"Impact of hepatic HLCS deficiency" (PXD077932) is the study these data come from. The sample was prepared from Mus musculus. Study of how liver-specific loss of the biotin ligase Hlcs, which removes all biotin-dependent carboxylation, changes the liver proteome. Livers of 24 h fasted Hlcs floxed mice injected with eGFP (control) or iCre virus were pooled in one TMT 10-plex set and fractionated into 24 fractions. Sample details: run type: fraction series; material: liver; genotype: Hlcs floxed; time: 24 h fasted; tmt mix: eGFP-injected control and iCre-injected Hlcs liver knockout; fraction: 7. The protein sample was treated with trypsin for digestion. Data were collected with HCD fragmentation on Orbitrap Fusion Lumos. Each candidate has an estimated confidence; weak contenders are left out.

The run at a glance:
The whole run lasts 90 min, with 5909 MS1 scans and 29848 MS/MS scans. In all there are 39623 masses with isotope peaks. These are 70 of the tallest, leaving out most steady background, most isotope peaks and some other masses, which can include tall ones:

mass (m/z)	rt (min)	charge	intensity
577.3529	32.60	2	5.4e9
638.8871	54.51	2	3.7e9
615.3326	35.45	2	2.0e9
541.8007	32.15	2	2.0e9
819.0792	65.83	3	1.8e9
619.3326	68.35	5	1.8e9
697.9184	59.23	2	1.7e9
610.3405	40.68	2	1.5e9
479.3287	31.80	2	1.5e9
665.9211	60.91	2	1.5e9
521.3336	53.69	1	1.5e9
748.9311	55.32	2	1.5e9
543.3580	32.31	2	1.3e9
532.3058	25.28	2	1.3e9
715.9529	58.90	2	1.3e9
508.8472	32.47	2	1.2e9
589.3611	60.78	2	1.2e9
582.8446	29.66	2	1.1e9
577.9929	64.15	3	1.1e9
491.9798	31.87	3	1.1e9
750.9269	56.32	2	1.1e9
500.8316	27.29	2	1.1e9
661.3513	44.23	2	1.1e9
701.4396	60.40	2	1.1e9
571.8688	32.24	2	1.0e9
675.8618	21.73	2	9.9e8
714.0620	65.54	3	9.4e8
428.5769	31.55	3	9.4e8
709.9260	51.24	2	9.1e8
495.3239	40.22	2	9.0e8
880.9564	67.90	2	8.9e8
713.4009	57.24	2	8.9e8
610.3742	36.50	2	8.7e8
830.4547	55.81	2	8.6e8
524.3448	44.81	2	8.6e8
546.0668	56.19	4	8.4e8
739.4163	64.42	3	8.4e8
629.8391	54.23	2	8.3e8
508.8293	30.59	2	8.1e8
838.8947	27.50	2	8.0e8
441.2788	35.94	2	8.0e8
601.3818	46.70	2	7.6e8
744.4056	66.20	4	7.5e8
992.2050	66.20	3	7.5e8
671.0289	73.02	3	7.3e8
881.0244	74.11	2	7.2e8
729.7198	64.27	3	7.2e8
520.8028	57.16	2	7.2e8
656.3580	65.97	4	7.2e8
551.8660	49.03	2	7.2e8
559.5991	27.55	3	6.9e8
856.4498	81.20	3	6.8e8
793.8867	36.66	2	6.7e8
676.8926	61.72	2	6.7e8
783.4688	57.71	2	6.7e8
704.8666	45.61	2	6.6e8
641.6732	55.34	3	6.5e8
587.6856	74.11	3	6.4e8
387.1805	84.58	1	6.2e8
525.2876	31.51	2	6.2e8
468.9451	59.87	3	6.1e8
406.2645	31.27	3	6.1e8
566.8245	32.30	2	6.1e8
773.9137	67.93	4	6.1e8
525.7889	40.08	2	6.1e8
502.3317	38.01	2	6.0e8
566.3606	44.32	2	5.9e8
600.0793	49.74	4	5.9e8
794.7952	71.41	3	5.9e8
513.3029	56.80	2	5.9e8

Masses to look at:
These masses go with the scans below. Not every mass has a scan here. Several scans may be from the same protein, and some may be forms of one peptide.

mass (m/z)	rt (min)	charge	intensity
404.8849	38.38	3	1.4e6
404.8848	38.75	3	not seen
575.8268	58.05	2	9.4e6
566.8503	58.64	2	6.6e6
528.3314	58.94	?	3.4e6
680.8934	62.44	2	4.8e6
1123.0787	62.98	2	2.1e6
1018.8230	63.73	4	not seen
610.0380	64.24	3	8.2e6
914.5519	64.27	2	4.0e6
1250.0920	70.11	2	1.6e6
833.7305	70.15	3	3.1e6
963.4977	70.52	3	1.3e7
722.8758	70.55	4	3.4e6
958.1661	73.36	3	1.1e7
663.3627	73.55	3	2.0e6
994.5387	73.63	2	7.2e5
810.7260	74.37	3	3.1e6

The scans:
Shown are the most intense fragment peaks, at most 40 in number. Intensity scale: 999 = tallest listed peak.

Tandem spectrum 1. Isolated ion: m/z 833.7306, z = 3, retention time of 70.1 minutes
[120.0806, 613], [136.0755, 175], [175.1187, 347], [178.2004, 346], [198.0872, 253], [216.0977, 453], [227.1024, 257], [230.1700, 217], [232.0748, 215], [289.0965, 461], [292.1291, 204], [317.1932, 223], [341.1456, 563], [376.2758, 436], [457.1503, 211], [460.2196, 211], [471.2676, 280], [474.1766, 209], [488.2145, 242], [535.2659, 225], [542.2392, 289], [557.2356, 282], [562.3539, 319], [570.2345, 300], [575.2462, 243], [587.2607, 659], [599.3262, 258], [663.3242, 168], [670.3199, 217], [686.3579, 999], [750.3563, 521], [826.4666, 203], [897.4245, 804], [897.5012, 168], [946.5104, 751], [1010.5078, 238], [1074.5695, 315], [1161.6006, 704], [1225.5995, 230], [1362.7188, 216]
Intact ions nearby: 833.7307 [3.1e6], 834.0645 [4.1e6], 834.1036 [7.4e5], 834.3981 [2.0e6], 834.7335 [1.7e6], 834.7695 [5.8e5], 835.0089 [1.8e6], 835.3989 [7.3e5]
Matched peaks:
- 175.1187: y1+
- 317.1932: y3+
- 535.2659: y5+
- 663.3242: y6+
- 750.3563: y7+
- 897.4245: y8+
- 1010.5078: y9+
- 1225.5995: y11+
- 232.0748: b2+
- 289.0965: b3+
- 474.1766: b5+
- 587.2607: b6+
- 471.2676: y5-CH4SO+
- 599.3262: y6-CH4SO+
- 686.3579: y7-CH4SO+
- 946.5104: y9-CH4SO+
- 1074.5695: y10-CH4SO+
- 1161.6006: y11-CH4SO+
- 457.1503: b5-NH3+
- 570.2345: b6-NH3+
- 341.1456: internal-PEN
- 488.2145: internal-PENF
- 575.2462: internal-PENFS
- 120.0806: Imm-F
Leading candidate: AC[Carbamidomethyl]GANLPENFSISQIFSQAM[Oxidation]AAR, 99%

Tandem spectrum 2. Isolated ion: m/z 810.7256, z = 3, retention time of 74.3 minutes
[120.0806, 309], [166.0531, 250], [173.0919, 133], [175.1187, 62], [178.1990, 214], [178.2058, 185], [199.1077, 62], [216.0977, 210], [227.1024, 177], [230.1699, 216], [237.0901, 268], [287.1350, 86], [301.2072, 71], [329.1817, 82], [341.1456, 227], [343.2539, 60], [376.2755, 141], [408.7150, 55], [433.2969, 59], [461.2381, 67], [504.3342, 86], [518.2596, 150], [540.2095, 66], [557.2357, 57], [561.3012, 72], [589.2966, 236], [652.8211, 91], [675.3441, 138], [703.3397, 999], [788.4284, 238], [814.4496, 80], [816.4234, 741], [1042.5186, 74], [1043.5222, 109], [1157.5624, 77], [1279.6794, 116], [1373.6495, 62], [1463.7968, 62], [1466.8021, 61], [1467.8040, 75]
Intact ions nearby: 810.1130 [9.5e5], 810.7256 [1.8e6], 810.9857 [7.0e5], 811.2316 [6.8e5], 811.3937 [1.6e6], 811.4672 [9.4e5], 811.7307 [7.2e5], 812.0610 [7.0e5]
Matched peaks:
- 166.0531: y1+
- 237.0901: y2+
- 301.2072: b1+
- 461.2381: b2+
- 518.2596: b3+
- 589.2966: b4+
- 703.3397: b5+
- 816.4234: b6+
- 1042.5186: b8+
- 173.0919: y2-CH4SO+
- 561.3012: a4+
- 675.3441: a5+
- 788.4284: a6+
- 199.1077: internal-PE-CO
- 216.0977: internal-SQ
- 227.1024: internal-PE
- 287.1350: internal-SQA
- 329.1817: internal-ISQ
- 341.1456: internal-PEN
- 120.0806: Imm-F
- 230.1699: cleaved tag
Leading candidate: [TMT6plex]-AC[Carbamidomethyl]GANLPENFSISQIFSQAM[Oxidation], 90%

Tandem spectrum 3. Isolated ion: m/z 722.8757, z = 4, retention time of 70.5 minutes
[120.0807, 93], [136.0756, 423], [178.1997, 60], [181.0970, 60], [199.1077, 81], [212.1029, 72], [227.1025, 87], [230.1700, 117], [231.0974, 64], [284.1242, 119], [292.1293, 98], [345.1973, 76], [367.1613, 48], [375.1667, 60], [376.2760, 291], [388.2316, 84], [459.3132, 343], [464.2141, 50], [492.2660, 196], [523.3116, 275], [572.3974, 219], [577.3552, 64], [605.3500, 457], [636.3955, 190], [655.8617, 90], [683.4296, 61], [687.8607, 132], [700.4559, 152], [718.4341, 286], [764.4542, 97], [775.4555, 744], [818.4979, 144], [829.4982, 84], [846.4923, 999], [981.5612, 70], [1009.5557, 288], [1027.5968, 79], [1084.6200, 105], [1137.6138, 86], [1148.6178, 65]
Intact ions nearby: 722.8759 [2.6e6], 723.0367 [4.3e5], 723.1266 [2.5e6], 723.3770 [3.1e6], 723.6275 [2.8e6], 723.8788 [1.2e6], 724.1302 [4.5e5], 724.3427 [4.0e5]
Matched peaks:
- 376.2760: y1+
- 523.3116: y2+
- 636.3955: y3+
- 764.4542: y4+
- 1148.6178: y8+
- 687.8607: y10++
- 345.1973: b1+
- 492.2660: b2+
- 605.3500: b3+
- 718.4341: b4+
- 775.4555: b5+
- 846.4923: b6+
- 1009.5557: b7+
- 1137.6138: b8+
- 459.3132: y2-CH4SO+
- 572.3974: y3-CH4SO+
- 700.4559: y4-CH4SO+
- 829.4982: y5-CH4SO+
- 1027.5968: y7-CH4SO+
- 1084.6200: y8-CH4SO+
- 655.8617: y10-CH4SO++
- 577.3552: a3+
- 818.4979: a6+
- 981.5612: a7+
- 181.0970: internal-PT-H2O
- 199.1077: internal-PT
- 227.1025: internal-PE
- 231.0974: internal-TE
- 284.1242: internal-PEG
- 292.1293: internal-YQ
- 464.2141: internal-AYQT
- 120.0807: Imm-F
- 136.0756: Imm-Y
- 230.1700: cleaved tag
Leading candidate: [TMT6plex]-DFLLGAYQTEFPEGPTEQLM[Oxidation]K[TMT6plex], 99%

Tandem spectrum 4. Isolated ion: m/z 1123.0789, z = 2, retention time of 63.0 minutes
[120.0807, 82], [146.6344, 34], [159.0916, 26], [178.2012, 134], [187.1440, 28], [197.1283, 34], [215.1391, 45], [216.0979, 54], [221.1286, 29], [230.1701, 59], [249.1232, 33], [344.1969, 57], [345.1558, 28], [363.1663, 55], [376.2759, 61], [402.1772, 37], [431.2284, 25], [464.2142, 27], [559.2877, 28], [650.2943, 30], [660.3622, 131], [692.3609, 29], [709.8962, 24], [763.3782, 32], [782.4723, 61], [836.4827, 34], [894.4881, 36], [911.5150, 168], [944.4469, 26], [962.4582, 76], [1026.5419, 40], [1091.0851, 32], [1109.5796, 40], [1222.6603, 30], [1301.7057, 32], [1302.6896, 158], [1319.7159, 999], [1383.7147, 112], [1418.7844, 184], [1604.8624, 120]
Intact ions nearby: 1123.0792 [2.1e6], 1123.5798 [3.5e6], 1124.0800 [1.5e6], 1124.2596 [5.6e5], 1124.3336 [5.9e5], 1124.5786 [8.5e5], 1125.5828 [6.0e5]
Matched peaks:
- 376.2759: y1+
- 782.4723: y4+
- 911.5150: y5+
- 1026.5419: y6+
- 1383.7147: y9+
- 692.3609: y9++
- 215.1391: b2+
- 763.3782: b6+
- 894.4881: y5-NH3+
- 1109.5796: y7-CH4SO+
- 1222.6603: y8-CH4SO+
- 1319.7159: y9-CH4SO+
- 660.3622: y9-CH4SO++
- 1418.7844: y10-CH4SO+
- 1604.8624: y11-CH4SO+
- 197.1283: b2-H2O+
- 344.1969: b3-H2O+
- 431.2284: b4-H2O+
- 559.2877: b5-H2O+
- 187.1440: a2+
- 1091.0851: prec-CH4SO++
- 345.1558: internal-FSQ-H2O
- 363.1663: internal-FSQ
- 402.1772: internal-SQW
- 464.2142: internal-TFSQ
- 120.0807: Imm-F
- 159.0916: Imm-W
- 230.1701: cleaved tag
Leading candidate: ITFSQWVPLM[Oxidation]DESYRK[TMT6plex], 85% / anything else, 15%

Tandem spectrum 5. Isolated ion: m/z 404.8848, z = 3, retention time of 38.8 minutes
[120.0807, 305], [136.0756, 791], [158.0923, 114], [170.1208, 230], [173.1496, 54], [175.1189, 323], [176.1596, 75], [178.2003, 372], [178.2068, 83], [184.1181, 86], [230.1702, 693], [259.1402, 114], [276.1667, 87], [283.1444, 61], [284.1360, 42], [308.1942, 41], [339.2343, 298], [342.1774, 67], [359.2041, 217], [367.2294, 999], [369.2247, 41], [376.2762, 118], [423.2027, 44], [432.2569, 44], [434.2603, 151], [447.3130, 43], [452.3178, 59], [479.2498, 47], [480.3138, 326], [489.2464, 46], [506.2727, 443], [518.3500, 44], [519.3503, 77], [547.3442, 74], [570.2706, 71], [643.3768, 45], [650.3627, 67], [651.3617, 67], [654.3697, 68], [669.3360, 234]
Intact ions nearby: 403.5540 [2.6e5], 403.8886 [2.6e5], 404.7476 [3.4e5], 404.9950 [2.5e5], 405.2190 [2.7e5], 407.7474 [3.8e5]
Matched peaks:
- 175.1189: y1+
- 276.1667: y2+
- 423.2027: y3+
- 570.2706: y4+
- 367.2294: b1+
- 184.1181: b1++
- 480.3138: b2+
- 643.3768: b3+
- 158.0923: y1-NH3+
- 259.1402: y2-NH3+
- 359.2041: y3-CH4SO+
- 506.2727: y4-CH4SO+
- 669.3360: y5-CH4SO+
- 339.2343: a1+
- 452.3178: a2+
- 120.0807: Imm-F
- 136.0756: Imm-Y
- 230.1702: cleaved tag
Leading candidate: [TMT6plex]-HLYFM[Oxidation]TR, 99%

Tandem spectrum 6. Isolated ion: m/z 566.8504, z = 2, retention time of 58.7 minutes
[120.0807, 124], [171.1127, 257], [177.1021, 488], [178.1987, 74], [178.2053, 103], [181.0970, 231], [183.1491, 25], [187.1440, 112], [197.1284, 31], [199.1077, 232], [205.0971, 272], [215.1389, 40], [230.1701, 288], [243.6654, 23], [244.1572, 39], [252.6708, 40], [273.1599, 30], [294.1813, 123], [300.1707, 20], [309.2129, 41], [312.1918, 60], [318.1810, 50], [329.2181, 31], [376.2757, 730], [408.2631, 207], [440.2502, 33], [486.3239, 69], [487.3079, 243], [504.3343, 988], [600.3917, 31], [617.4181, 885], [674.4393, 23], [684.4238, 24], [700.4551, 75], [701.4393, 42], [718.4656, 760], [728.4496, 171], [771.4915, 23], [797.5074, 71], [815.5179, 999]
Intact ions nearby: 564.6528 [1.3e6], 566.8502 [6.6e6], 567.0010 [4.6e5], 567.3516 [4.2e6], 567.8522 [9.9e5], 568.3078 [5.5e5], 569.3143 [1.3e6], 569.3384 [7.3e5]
Matched peaks:
- 376.2757: y1+
- 504.3343: y2+
- 617.4181: y3+
- 718.4656: y4+
- 815.5179: y5+
- 408.2631: y5++
- 205.0971: b2+
- 318.1810: b3+
- 486.3239: y2-H2O+
- 487.3079: y2-NH3+
- 600.3917: y3-NH3+
- 700.4551: y4-H2O+
- 701.4393: y4-NH3+
- 797.5074: y5-H2O+
- 300.1707: b3-H2O+
- 177.1021: a2+
- 171.1127: internal-PT-CO
- 181.0970: internal-PT-H2O
- 187.1440: internal-TL-CO
- 197.1284: internal-TL-H2O
- 199.1077: internal-PT
- 215.1389: internal-TL
- 294.1813: internal-LPT-H2O
- 312.1918: internal-LPT
- 440.2502: internal-PTLQ
- 120.0807: Imm-F
- 230.1701: cleaved tag
Leading candidate: GFLPTLQK[TMT6plex], 99%

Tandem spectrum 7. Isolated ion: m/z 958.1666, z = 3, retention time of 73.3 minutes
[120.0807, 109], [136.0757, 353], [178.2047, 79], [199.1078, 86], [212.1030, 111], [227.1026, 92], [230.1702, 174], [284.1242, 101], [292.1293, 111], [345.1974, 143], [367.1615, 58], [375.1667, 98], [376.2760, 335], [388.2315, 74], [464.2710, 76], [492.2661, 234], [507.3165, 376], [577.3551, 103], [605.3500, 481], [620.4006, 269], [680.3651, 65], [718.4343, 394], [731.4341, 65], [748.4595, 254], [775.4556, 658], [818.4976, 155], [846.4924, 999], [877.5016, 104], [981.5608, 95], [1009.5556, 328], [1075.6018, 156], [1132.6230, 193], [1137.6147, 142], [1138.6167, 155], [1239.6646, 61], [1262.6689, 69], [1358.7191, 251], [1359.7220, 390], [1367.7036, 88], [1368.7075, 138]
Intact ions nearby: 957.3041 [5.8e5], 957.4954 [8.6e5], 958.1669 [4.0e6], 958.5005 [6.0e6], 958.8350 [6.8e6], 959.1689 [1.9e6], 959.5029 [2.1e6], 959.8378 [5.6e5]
Against scan 3, the neutral mass is about 16.00 Da lighter. Shared peaks include scan 3's b2+, b3+, b4+, b5+, b6+, b7+, b8+ and y1+. Shifted by that mass: scan 3's y2+ to 507.3165, y3+ to 620.4006, y4+ to 748.4595, y8+ to 1132.6230.
Matched peaks:
- 376.2760: y1+
- 507.3165: y2+
- 620.4006: y3+
- 748.4595: y4+
- 877.5016: y5+
- 1075.6018: y7+
- 1132.6230: y8+
- 1358.7191: y10+
- 345.1974: b1+
- 492.2661: b2+
- 605.3500: b3+
- 718.4343: b4+
- 775.4556: b5+
- 846.4924: b6+
- 1009.5556: b7+
- 1137.6147: b8+
- 1367.7036: b10+
- 731.4341: y4-NH3+
- 464.2710: a2+
- 577.3551: a3+
- 818.4976: a6+
- 981.5608: a7+
- 199.1078: internal-PT
- 227.1026: internal-PE
- 284.1242: internal-PEG
- 292.1293: internal-YQ
- 120.0807: Imm-F
- 136.0757: Imm-Y
- 230.1702: cleaved tag
- 1138.6167: b8+ isotope
- 1359.7220: y10+ isotope
- 1368.7075: b10+ isotope
Leading candidate: [TMT6plex]-DFLLGAYQTEFPEGPTEQLMK[TMT6plex], 99%

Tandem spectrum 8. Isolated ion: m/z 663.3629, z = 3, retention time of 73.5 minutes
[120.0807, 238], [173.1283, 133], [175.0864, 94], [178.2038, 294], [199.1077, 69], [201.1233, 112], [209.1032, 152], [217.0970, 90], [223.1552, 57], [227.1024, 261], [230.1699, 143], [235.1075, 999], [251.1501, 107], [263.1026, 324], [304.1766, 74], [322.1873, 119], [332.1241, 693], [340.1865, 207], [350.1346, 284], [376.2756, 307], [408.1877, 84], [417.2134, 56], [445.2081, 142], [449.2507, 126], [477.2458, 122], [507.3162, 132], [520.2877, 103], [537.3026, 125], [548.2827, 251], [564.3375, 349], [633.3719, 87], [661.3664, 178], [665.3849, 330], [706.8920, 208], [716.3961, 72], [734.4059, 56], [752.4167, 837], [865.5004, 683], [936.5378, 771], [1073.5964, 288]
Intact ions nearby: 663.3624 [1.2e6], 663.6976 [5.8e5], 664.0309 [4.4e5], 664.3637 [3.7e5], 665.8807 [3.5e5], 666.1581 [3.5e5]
Matched peaks:
- 376.2756: y1+
- 507.3162: y2+
- 564.3375: y3+
- 665.3849: y4+
- 752.4167: y5+
- 865.5004: y6+
- 936.5378: y7+
- 1073.5964: y8+
- 537.3026: y8++
- 706.8920: y11++
- 263.1026: b2+
- 350.1346: b3+
- 734.4059: y5-H2O+
- 332.1241: b3-H2O+
- 445.2081: b4-H2O+
- 235.1075: a2+
- 173.1283: internal-SL-CO
- 199.1077: internal-PE-CO
- 201.1233: internal-SL
- 209.1032: internal-HA
- 223.1552: internal-LH-CO
- 227.1024: internal-PE
- 251.1501: internal-LH
- 322.1873: internal-LHA
- 340.1865: internal-LPE
- 477.2458: internal-PELH
- 548.2827: internal-PELHA
- 661.3664: internal-PELHAL
- 120.0807: Imm-F
- 230.1699: cleaved tag
Leading candidate: DFSLLPELHALSTGMK[TMT6plex], 99%

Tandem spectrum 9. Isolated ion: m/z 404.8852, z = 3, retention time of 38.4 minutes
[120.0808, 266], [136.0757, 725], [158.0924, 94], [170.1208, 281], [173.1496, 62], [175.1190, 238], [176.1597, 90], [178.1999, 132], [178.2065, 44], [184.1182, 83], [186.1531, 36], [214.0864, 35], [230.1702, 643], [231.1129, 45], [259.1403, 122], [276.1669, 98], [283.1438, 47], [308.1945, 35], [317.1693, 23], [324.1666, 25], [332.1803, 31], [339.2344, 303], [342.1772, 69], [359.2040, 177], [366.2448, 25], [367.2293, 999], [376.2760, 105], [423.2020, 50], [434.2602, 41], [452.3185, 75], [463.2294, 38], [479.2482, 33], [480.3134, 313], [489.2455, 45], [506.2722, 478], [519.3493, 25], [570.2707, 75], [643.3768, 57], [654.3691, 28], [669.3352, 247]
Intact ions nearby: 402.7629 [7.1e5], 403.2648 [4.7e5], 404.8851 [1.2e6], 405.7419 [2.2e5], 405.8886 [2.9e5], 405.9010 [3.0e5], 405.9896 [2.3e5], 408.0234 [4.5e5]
The same precursor as scan 5 and at about the same time. Shared peaks include scan 5's b1+, b1++, b2+, b3+, y1+, y2+, y3+ and y4+.
Matched peaks:
- 175.1190: y1+
- 276.1669: y2+
- 423.2020: y3+
- 570.2707: y4+
- 367.2293: b1+
- 184.1182: b1++
- 480.3134: b2+
- 643.3768: b3+
- 158.0924: y1-NH3+
- 259.1403: y2-NH3+
- 359.2040: y3-CH4SO+
- 506.2722: y4-CH4SO+
- 669.3352: y5-CH4SO+
- 339.2344: a1+
- 452.3185: a2+
- 120.0808: Imm-F
- 136.0757: Imm-Y
- 230.1702: cleaved tag
Leading candidate: [TMT6plex]-HLYFM[Oxidation]TR, 99%

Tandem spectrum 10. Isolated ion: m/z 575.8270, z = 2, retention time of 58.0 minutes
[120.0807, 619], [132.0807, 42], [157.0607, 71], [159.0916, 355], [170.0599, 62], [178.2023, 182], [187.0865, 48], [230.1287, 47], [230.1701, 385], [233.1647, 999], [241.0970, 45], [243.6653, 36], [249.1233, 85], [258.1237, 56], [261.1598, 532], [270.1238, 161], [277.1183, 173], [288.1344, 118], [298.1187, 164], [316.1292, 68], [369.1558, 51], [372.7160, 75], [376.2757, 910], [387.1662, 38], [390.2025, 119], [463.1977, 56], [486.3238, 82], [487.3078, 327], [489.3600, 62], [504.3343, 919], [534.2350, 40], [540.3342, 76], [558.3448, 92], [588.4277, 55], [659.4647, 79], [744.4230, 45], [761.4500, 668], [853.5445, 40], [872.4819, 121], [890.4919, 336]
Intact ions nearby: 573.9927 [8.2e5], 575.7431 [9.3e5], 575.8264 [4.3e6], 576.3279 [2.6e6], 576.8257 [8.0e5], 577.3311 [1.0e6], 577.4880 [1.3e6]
Matched peaks:
- 376.2757: y1+
- 504.3343: y2+
- 761.4500: y4+
- 890.4919: y5+
- 261.1598: b2+
- 390.2025: b3+
- 486.3238: y2-H2O+
- 487.3078: y2-NH3+
- 558.3448: y3-NH3+
- 744.4230: y4-NH3+
- 372.7160: y4-NH3++
- 872.4819: y5-H2O+
- 233.1647: a2+
- 230.1287: internal-WA-CO
- 249.1233: internal-FE-CO
- 258.1237: internal-WA
- 277.1183: internal-FE
- 288.1344: internal-EW-CO
- 298.1187: internal-EW-H2O
- 316.1292: internal-EW
- 369.1558: internal-EWA-H2O
- 387.1662: internal-EWA
- 463.1977: internal-FEW
- 534.2350: internal-FEWA
- 120.0807: Imm-F
- 159.0916: Imm-W
- 230.1701: cleaved tag
Leading candidate: LFEWAQK[TMT6plex], 90%

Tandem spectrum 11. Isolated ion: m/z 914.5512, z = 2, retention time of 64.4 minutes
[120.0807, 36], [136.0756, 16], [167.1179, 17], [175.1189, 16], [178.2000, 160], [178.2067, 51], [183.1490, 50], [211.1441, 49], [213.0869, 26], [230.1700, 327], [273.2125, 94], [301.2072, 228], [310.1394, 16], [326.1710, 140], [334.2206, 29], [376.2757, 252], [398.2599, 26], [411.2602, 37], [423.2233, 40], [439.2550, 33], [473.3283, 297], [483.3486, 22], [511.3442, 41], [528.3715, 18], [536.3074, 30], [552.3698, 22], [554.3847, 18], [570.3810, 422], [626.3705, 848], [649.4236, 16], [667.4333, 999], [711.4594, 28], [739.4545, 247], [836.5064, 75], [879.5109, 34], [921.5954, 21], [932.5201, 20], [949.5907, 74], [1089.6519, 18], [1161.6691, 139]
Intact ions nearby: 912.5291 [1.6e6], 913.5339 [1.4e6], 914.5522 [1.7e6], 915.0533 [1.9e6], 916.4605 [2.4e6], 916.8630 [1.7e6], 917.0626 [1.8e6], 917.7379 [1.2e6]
Matched peaks:
- 376.2757: y1+
- 473.3283: y2+
- 570.3810: y3+
- 667.4333: y4+
- 879.5109: y6+
- 1089.6519: y8+
- 301.2072: b1+
- 398.2599: b2+
- 511.3442: b3+
- 626.3705: b4+
- 739.4545: b5+
- 836.5064: b6+
- 949.5907: b7+
- 1161.6691: b9+
- 552.3698: y3-H2O+
- 649.4236: y4-H2O+
- 273.2125: a1+
- 483.3486: a3+
- 711.4594: a5+
- 921.5954: a7+
- 183.1490: internal-PL-CO
- 211.1441: internal-PL
- 213.0869: internal-PD
- 310.1394: internal-PDP
- 326.1710: internal-PLD
- 423.2233: internal-PIPD
- 439.2550: internal-PLDI
- 536.3074: internal-PLDIP
- 230.1700: cleaved tag
Leading candidate: [TMT6plex]-APLDIPIPDPPPK[TMT6plex], 99%

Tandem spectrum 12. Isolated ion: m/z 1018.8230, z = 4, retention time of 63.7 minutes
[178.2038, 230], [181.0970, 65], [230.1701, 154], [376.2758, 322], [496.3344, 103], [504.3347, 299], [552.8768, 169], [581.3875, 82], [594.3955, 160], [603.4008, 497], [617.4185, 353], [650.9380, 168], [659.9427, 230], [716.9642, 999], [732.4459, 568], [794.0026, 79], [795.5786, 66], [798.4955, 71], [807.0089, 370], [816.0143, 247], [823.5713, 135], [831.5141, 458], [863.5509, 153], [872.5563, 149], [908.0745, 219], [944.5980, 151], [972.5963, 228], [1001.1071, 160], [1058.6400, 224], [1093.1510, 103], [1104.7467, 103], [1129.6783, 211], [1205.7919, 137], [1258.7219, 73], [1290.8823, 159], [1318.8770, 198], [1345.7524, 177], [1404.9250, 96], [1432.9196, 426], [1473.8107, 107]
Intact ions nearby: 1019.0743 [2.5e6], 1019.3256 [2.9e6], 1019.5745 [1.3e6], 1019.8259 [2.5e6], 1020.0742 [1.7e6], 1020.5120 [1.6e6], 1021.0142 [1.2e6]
Matched peaks:
- 376.2758: y1+
- 504.3347: y2+
- 617.4185: y3+
- 732.4459: y4+
- 831.5141: y5+
- 944.5980: y6+
- 1058.6400: y7+
- 1129.6783: y8+
- 1258.7219: y9+
- 1345.7524: y10+
- 1473.8107: y12+
- 823.5713: b5+
- 496.3344: b7++
- 1104.7467: b8+
- 552.8768: b8++
- 1205.7919: b9+
- 603.4008: b9++
- 1318.8770: b10+
- 659.9427: b10++
- 1432.9196: b11+
- 716.9642: b11++
- 816.0143: b13++
- 872.5563: b14++
- 908.0745: b15++
- 972.5963: b16++
- 1001.1071: b17++
- 1093.1510: b19++
- 594.3955: b3-NH3+
- 650.9380: b10-H2O++
- 807.0089: b13-H2O++
- 863.5509: b14-H2O++
- 795.5786: a5+
- 1290.8823: a10+
- 1404.9250: a11+
- 230.1701: cleaved tag
Leading candidate: RK[TMT6plex]PVLPALTINPTIAEGPSPTSEGASEANLVDLQK[TMT6plex], 95%

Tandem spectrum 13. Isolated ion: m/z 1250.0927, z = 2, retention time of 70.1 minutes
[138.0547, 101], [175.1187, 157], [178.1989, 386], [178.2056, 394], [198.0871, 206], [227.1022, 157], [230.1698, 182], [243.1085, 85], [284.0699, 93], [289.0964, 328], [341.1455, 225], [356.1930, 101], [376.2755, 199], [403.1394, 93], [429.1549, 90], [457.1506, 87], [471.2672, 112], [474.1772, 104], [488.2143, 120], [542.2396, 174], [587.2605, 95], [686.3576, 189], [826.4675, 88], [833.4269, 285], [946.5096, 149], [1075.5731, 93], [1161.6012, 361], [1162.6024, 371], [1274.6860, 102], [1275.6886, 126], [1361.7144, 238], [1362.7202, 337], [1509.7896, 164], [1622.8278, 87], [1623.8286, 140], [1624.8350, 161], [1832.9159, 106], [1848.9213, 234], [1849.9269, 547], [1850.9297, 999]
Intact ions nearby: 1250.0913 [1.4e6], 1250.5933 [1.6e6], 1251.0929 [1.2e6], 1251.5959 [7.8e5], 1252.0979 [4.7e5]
Same neutral mass as scan 1, in a different charge state and at about the same time. The peaks in common include scan 1's b3+, b5+, b6+ and y1+.
Matched peaks:
- 175.1187: y1+
- 289.0964: b3+
- 474.1772: b5+
- 587.2605: b6+
- 471.2672: y5-CH4SO+
- 686.3576: y7-CH4SO+
- 833.4269: y8-CH4SO+
- 946.5096: y9-CH4SO+
- 1161.6012: y11-CH4SO+
- 1274.6860: y12-CH4SO+
- 1361.7144: y13-CH4SO+
- 1622.8278: y15-CH4SO+
- 1848.9213: y17-CH4SO+
- 457.1506: b5-NH3+
- 1162.6024: y11-CH4SO+ isotope
- 1275.6886: y12-CH4SO+ isotope
- 1362.7202: y13-CH4SO+ isotope
- 1623.8286: y15-CH4SO+ isotope
- 1624.8350: y15-CH4SO+ 2nd isotope
Leading candidate: AC[Carbamidomethyl]GANLPENFSISQIFSQAM[Oxidation]AAR, 60% / anything else, 40%

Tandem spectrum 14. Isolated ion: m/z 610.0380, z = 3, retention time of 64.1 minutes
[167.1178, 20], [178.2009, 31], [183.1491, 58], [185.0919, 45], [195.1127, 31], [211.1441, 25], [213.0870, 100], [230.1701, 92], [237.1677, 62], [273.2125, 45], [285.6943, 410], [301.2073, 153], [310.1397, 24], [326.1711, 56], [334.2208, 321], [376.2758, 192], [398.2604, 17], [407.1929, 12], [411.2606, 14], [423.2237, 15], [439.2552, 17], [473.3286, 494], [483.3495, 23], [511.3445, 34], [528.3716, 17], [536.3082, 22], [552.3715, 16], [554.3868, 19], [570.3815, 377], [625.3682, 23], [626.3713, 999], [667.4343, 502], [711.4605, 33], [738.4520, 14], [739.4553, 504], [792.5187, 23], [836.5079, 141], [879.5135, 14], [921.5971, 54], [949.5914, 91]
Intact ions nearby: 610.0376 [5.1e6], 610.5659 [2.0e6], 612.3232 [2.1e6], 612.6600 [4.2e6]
The same neutral mass as scan 11, in a different charge state and at about the same time. Recurring here: that scan's b5+, b6+, b7+, y1+, y2+, y3+, y4+ and y6+.
Matched peaks:
- 376.2758: y1+
- 473.3286: y2+
- 237.1677: y2++
- 570.3815: y3+
- 285.6943: y3++
- 667.4343: y4+
- 334.2208: y4++
- 879.5135: y6+
- 301.2073: b1+
- 398.2604: b2+
- 511.3445: b3+
- 626.3713: b4+
- 739.4553: b5+
- 836.5079: b6+
- 949.5914: b7+
- 552.3715: y3-H2O+
- 273.2125: a1+
- 483.3495: a3+
- 711.4605: a5+
- 921.5971: a7+
- 167.1178: internal-PP-CO
- 183.1491: internal-PL-CO
- 185.0919: internal-PD-CO
- 195.1127: internal-PP
- 211.1441: internal-PL
- 213.0870: internal-PD
- 310.1397: internal-PDP
- 326.1711: internal-PLD
- 407.1929: internal-PDPP
- 423.2237: internal-PIPD
- 439.2552: internal-PLDI
- 536.3082: internal-PLDIP
- 230.1701: cleaved tag
Leading candidate: [TMT6plex]-APLDIPIPDPPPK[TMT6plex], 99%

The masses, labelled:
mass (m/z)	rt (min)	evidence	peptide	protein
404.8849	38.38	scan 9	[TMT6plex]-HLYFM[Oxidation]TR	Acox2
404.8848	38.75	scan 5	[TMT6plex]-HLYFM[Oxidation]TR	Acox2
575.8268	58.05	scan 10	LFEWAQK[TMT6plex]	Acox2
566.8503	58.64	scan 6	GFLPTLQK[TMT6plex]	Acox2
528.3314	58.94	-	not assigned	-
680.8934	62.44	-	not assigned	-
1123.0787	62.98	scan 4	ITFSQWVPLM[Oxidation]DESYRK[TMT6plex]	Ephx2
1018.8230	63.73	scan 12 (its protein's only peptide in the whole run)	RK[TMT6plex]PVLPALTINPTIAEGPSPTSEGASEANLVDLQK[TMT6plex]	Map2k2 (rests on one peptide)
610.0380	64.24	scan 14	[TMT6plex]-APLDIPIPDPPPK[TMT6plex]	Psme2
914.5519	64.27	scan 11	[TMT6plex]-APLDIPIPDPPPK[TMT6plex]	Psme2
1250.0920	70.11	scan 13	AC[Carbamidomethyl]GANLPENFSISQIFSQAM[Oxidation]AAR (uncertain)	Ephx2, if the peptide is right
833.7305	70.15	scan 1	AC[Carbamidomethyl]GANLPENFSISQIFSQAM[Oxidation]AAR	Ephx2
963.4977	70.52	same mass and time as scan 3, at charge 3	[TMT6plex]-DFLLGAYQTEFPEGPTEQLM[Oxidation]K[TMT6plex]	Ephx2
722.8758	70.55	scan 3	[TMT6plex]-DFLLGAYQTEFPEGPTEQLM[Oxidation]K[TMT6plex]	Ephx2
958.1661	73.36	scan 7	[TMT6plex]-DFLLGAYQTEFPEGPTEQLMK[TMT6plex]	Ephx2
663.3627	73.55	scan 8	DFSLLPELHALSTGMK[TMT6plex]	Acox2
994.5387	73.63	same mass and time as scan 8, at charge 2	DFSLLPELHALSTGMK[TMT6plex]	Acox2
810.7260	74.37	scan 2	[TMT6plex]-AC[Carbamidomethyl]GANLPENFSISQIFSQAM[Oxidation]	Ephx2

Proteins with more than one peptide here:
- Scans 1, 2, 3, 4 and 7: 4 peptides of Bifunctional epoxide hydrolase 2 (Ephx2, P34914). These scans cover residues 35-55, 58-73 and 77-99 of its 554 residues. Scan 13 may belong here too.
- Scans 5, 6, 8, 9 and 10: 4 peptides of Peroxisomal acyl-coenzyme A oxidase 2 (Acox2, Q9QXD1). These scans cover residues 67-73, 304-311, 379-394 and 649-655 of its 681 residues.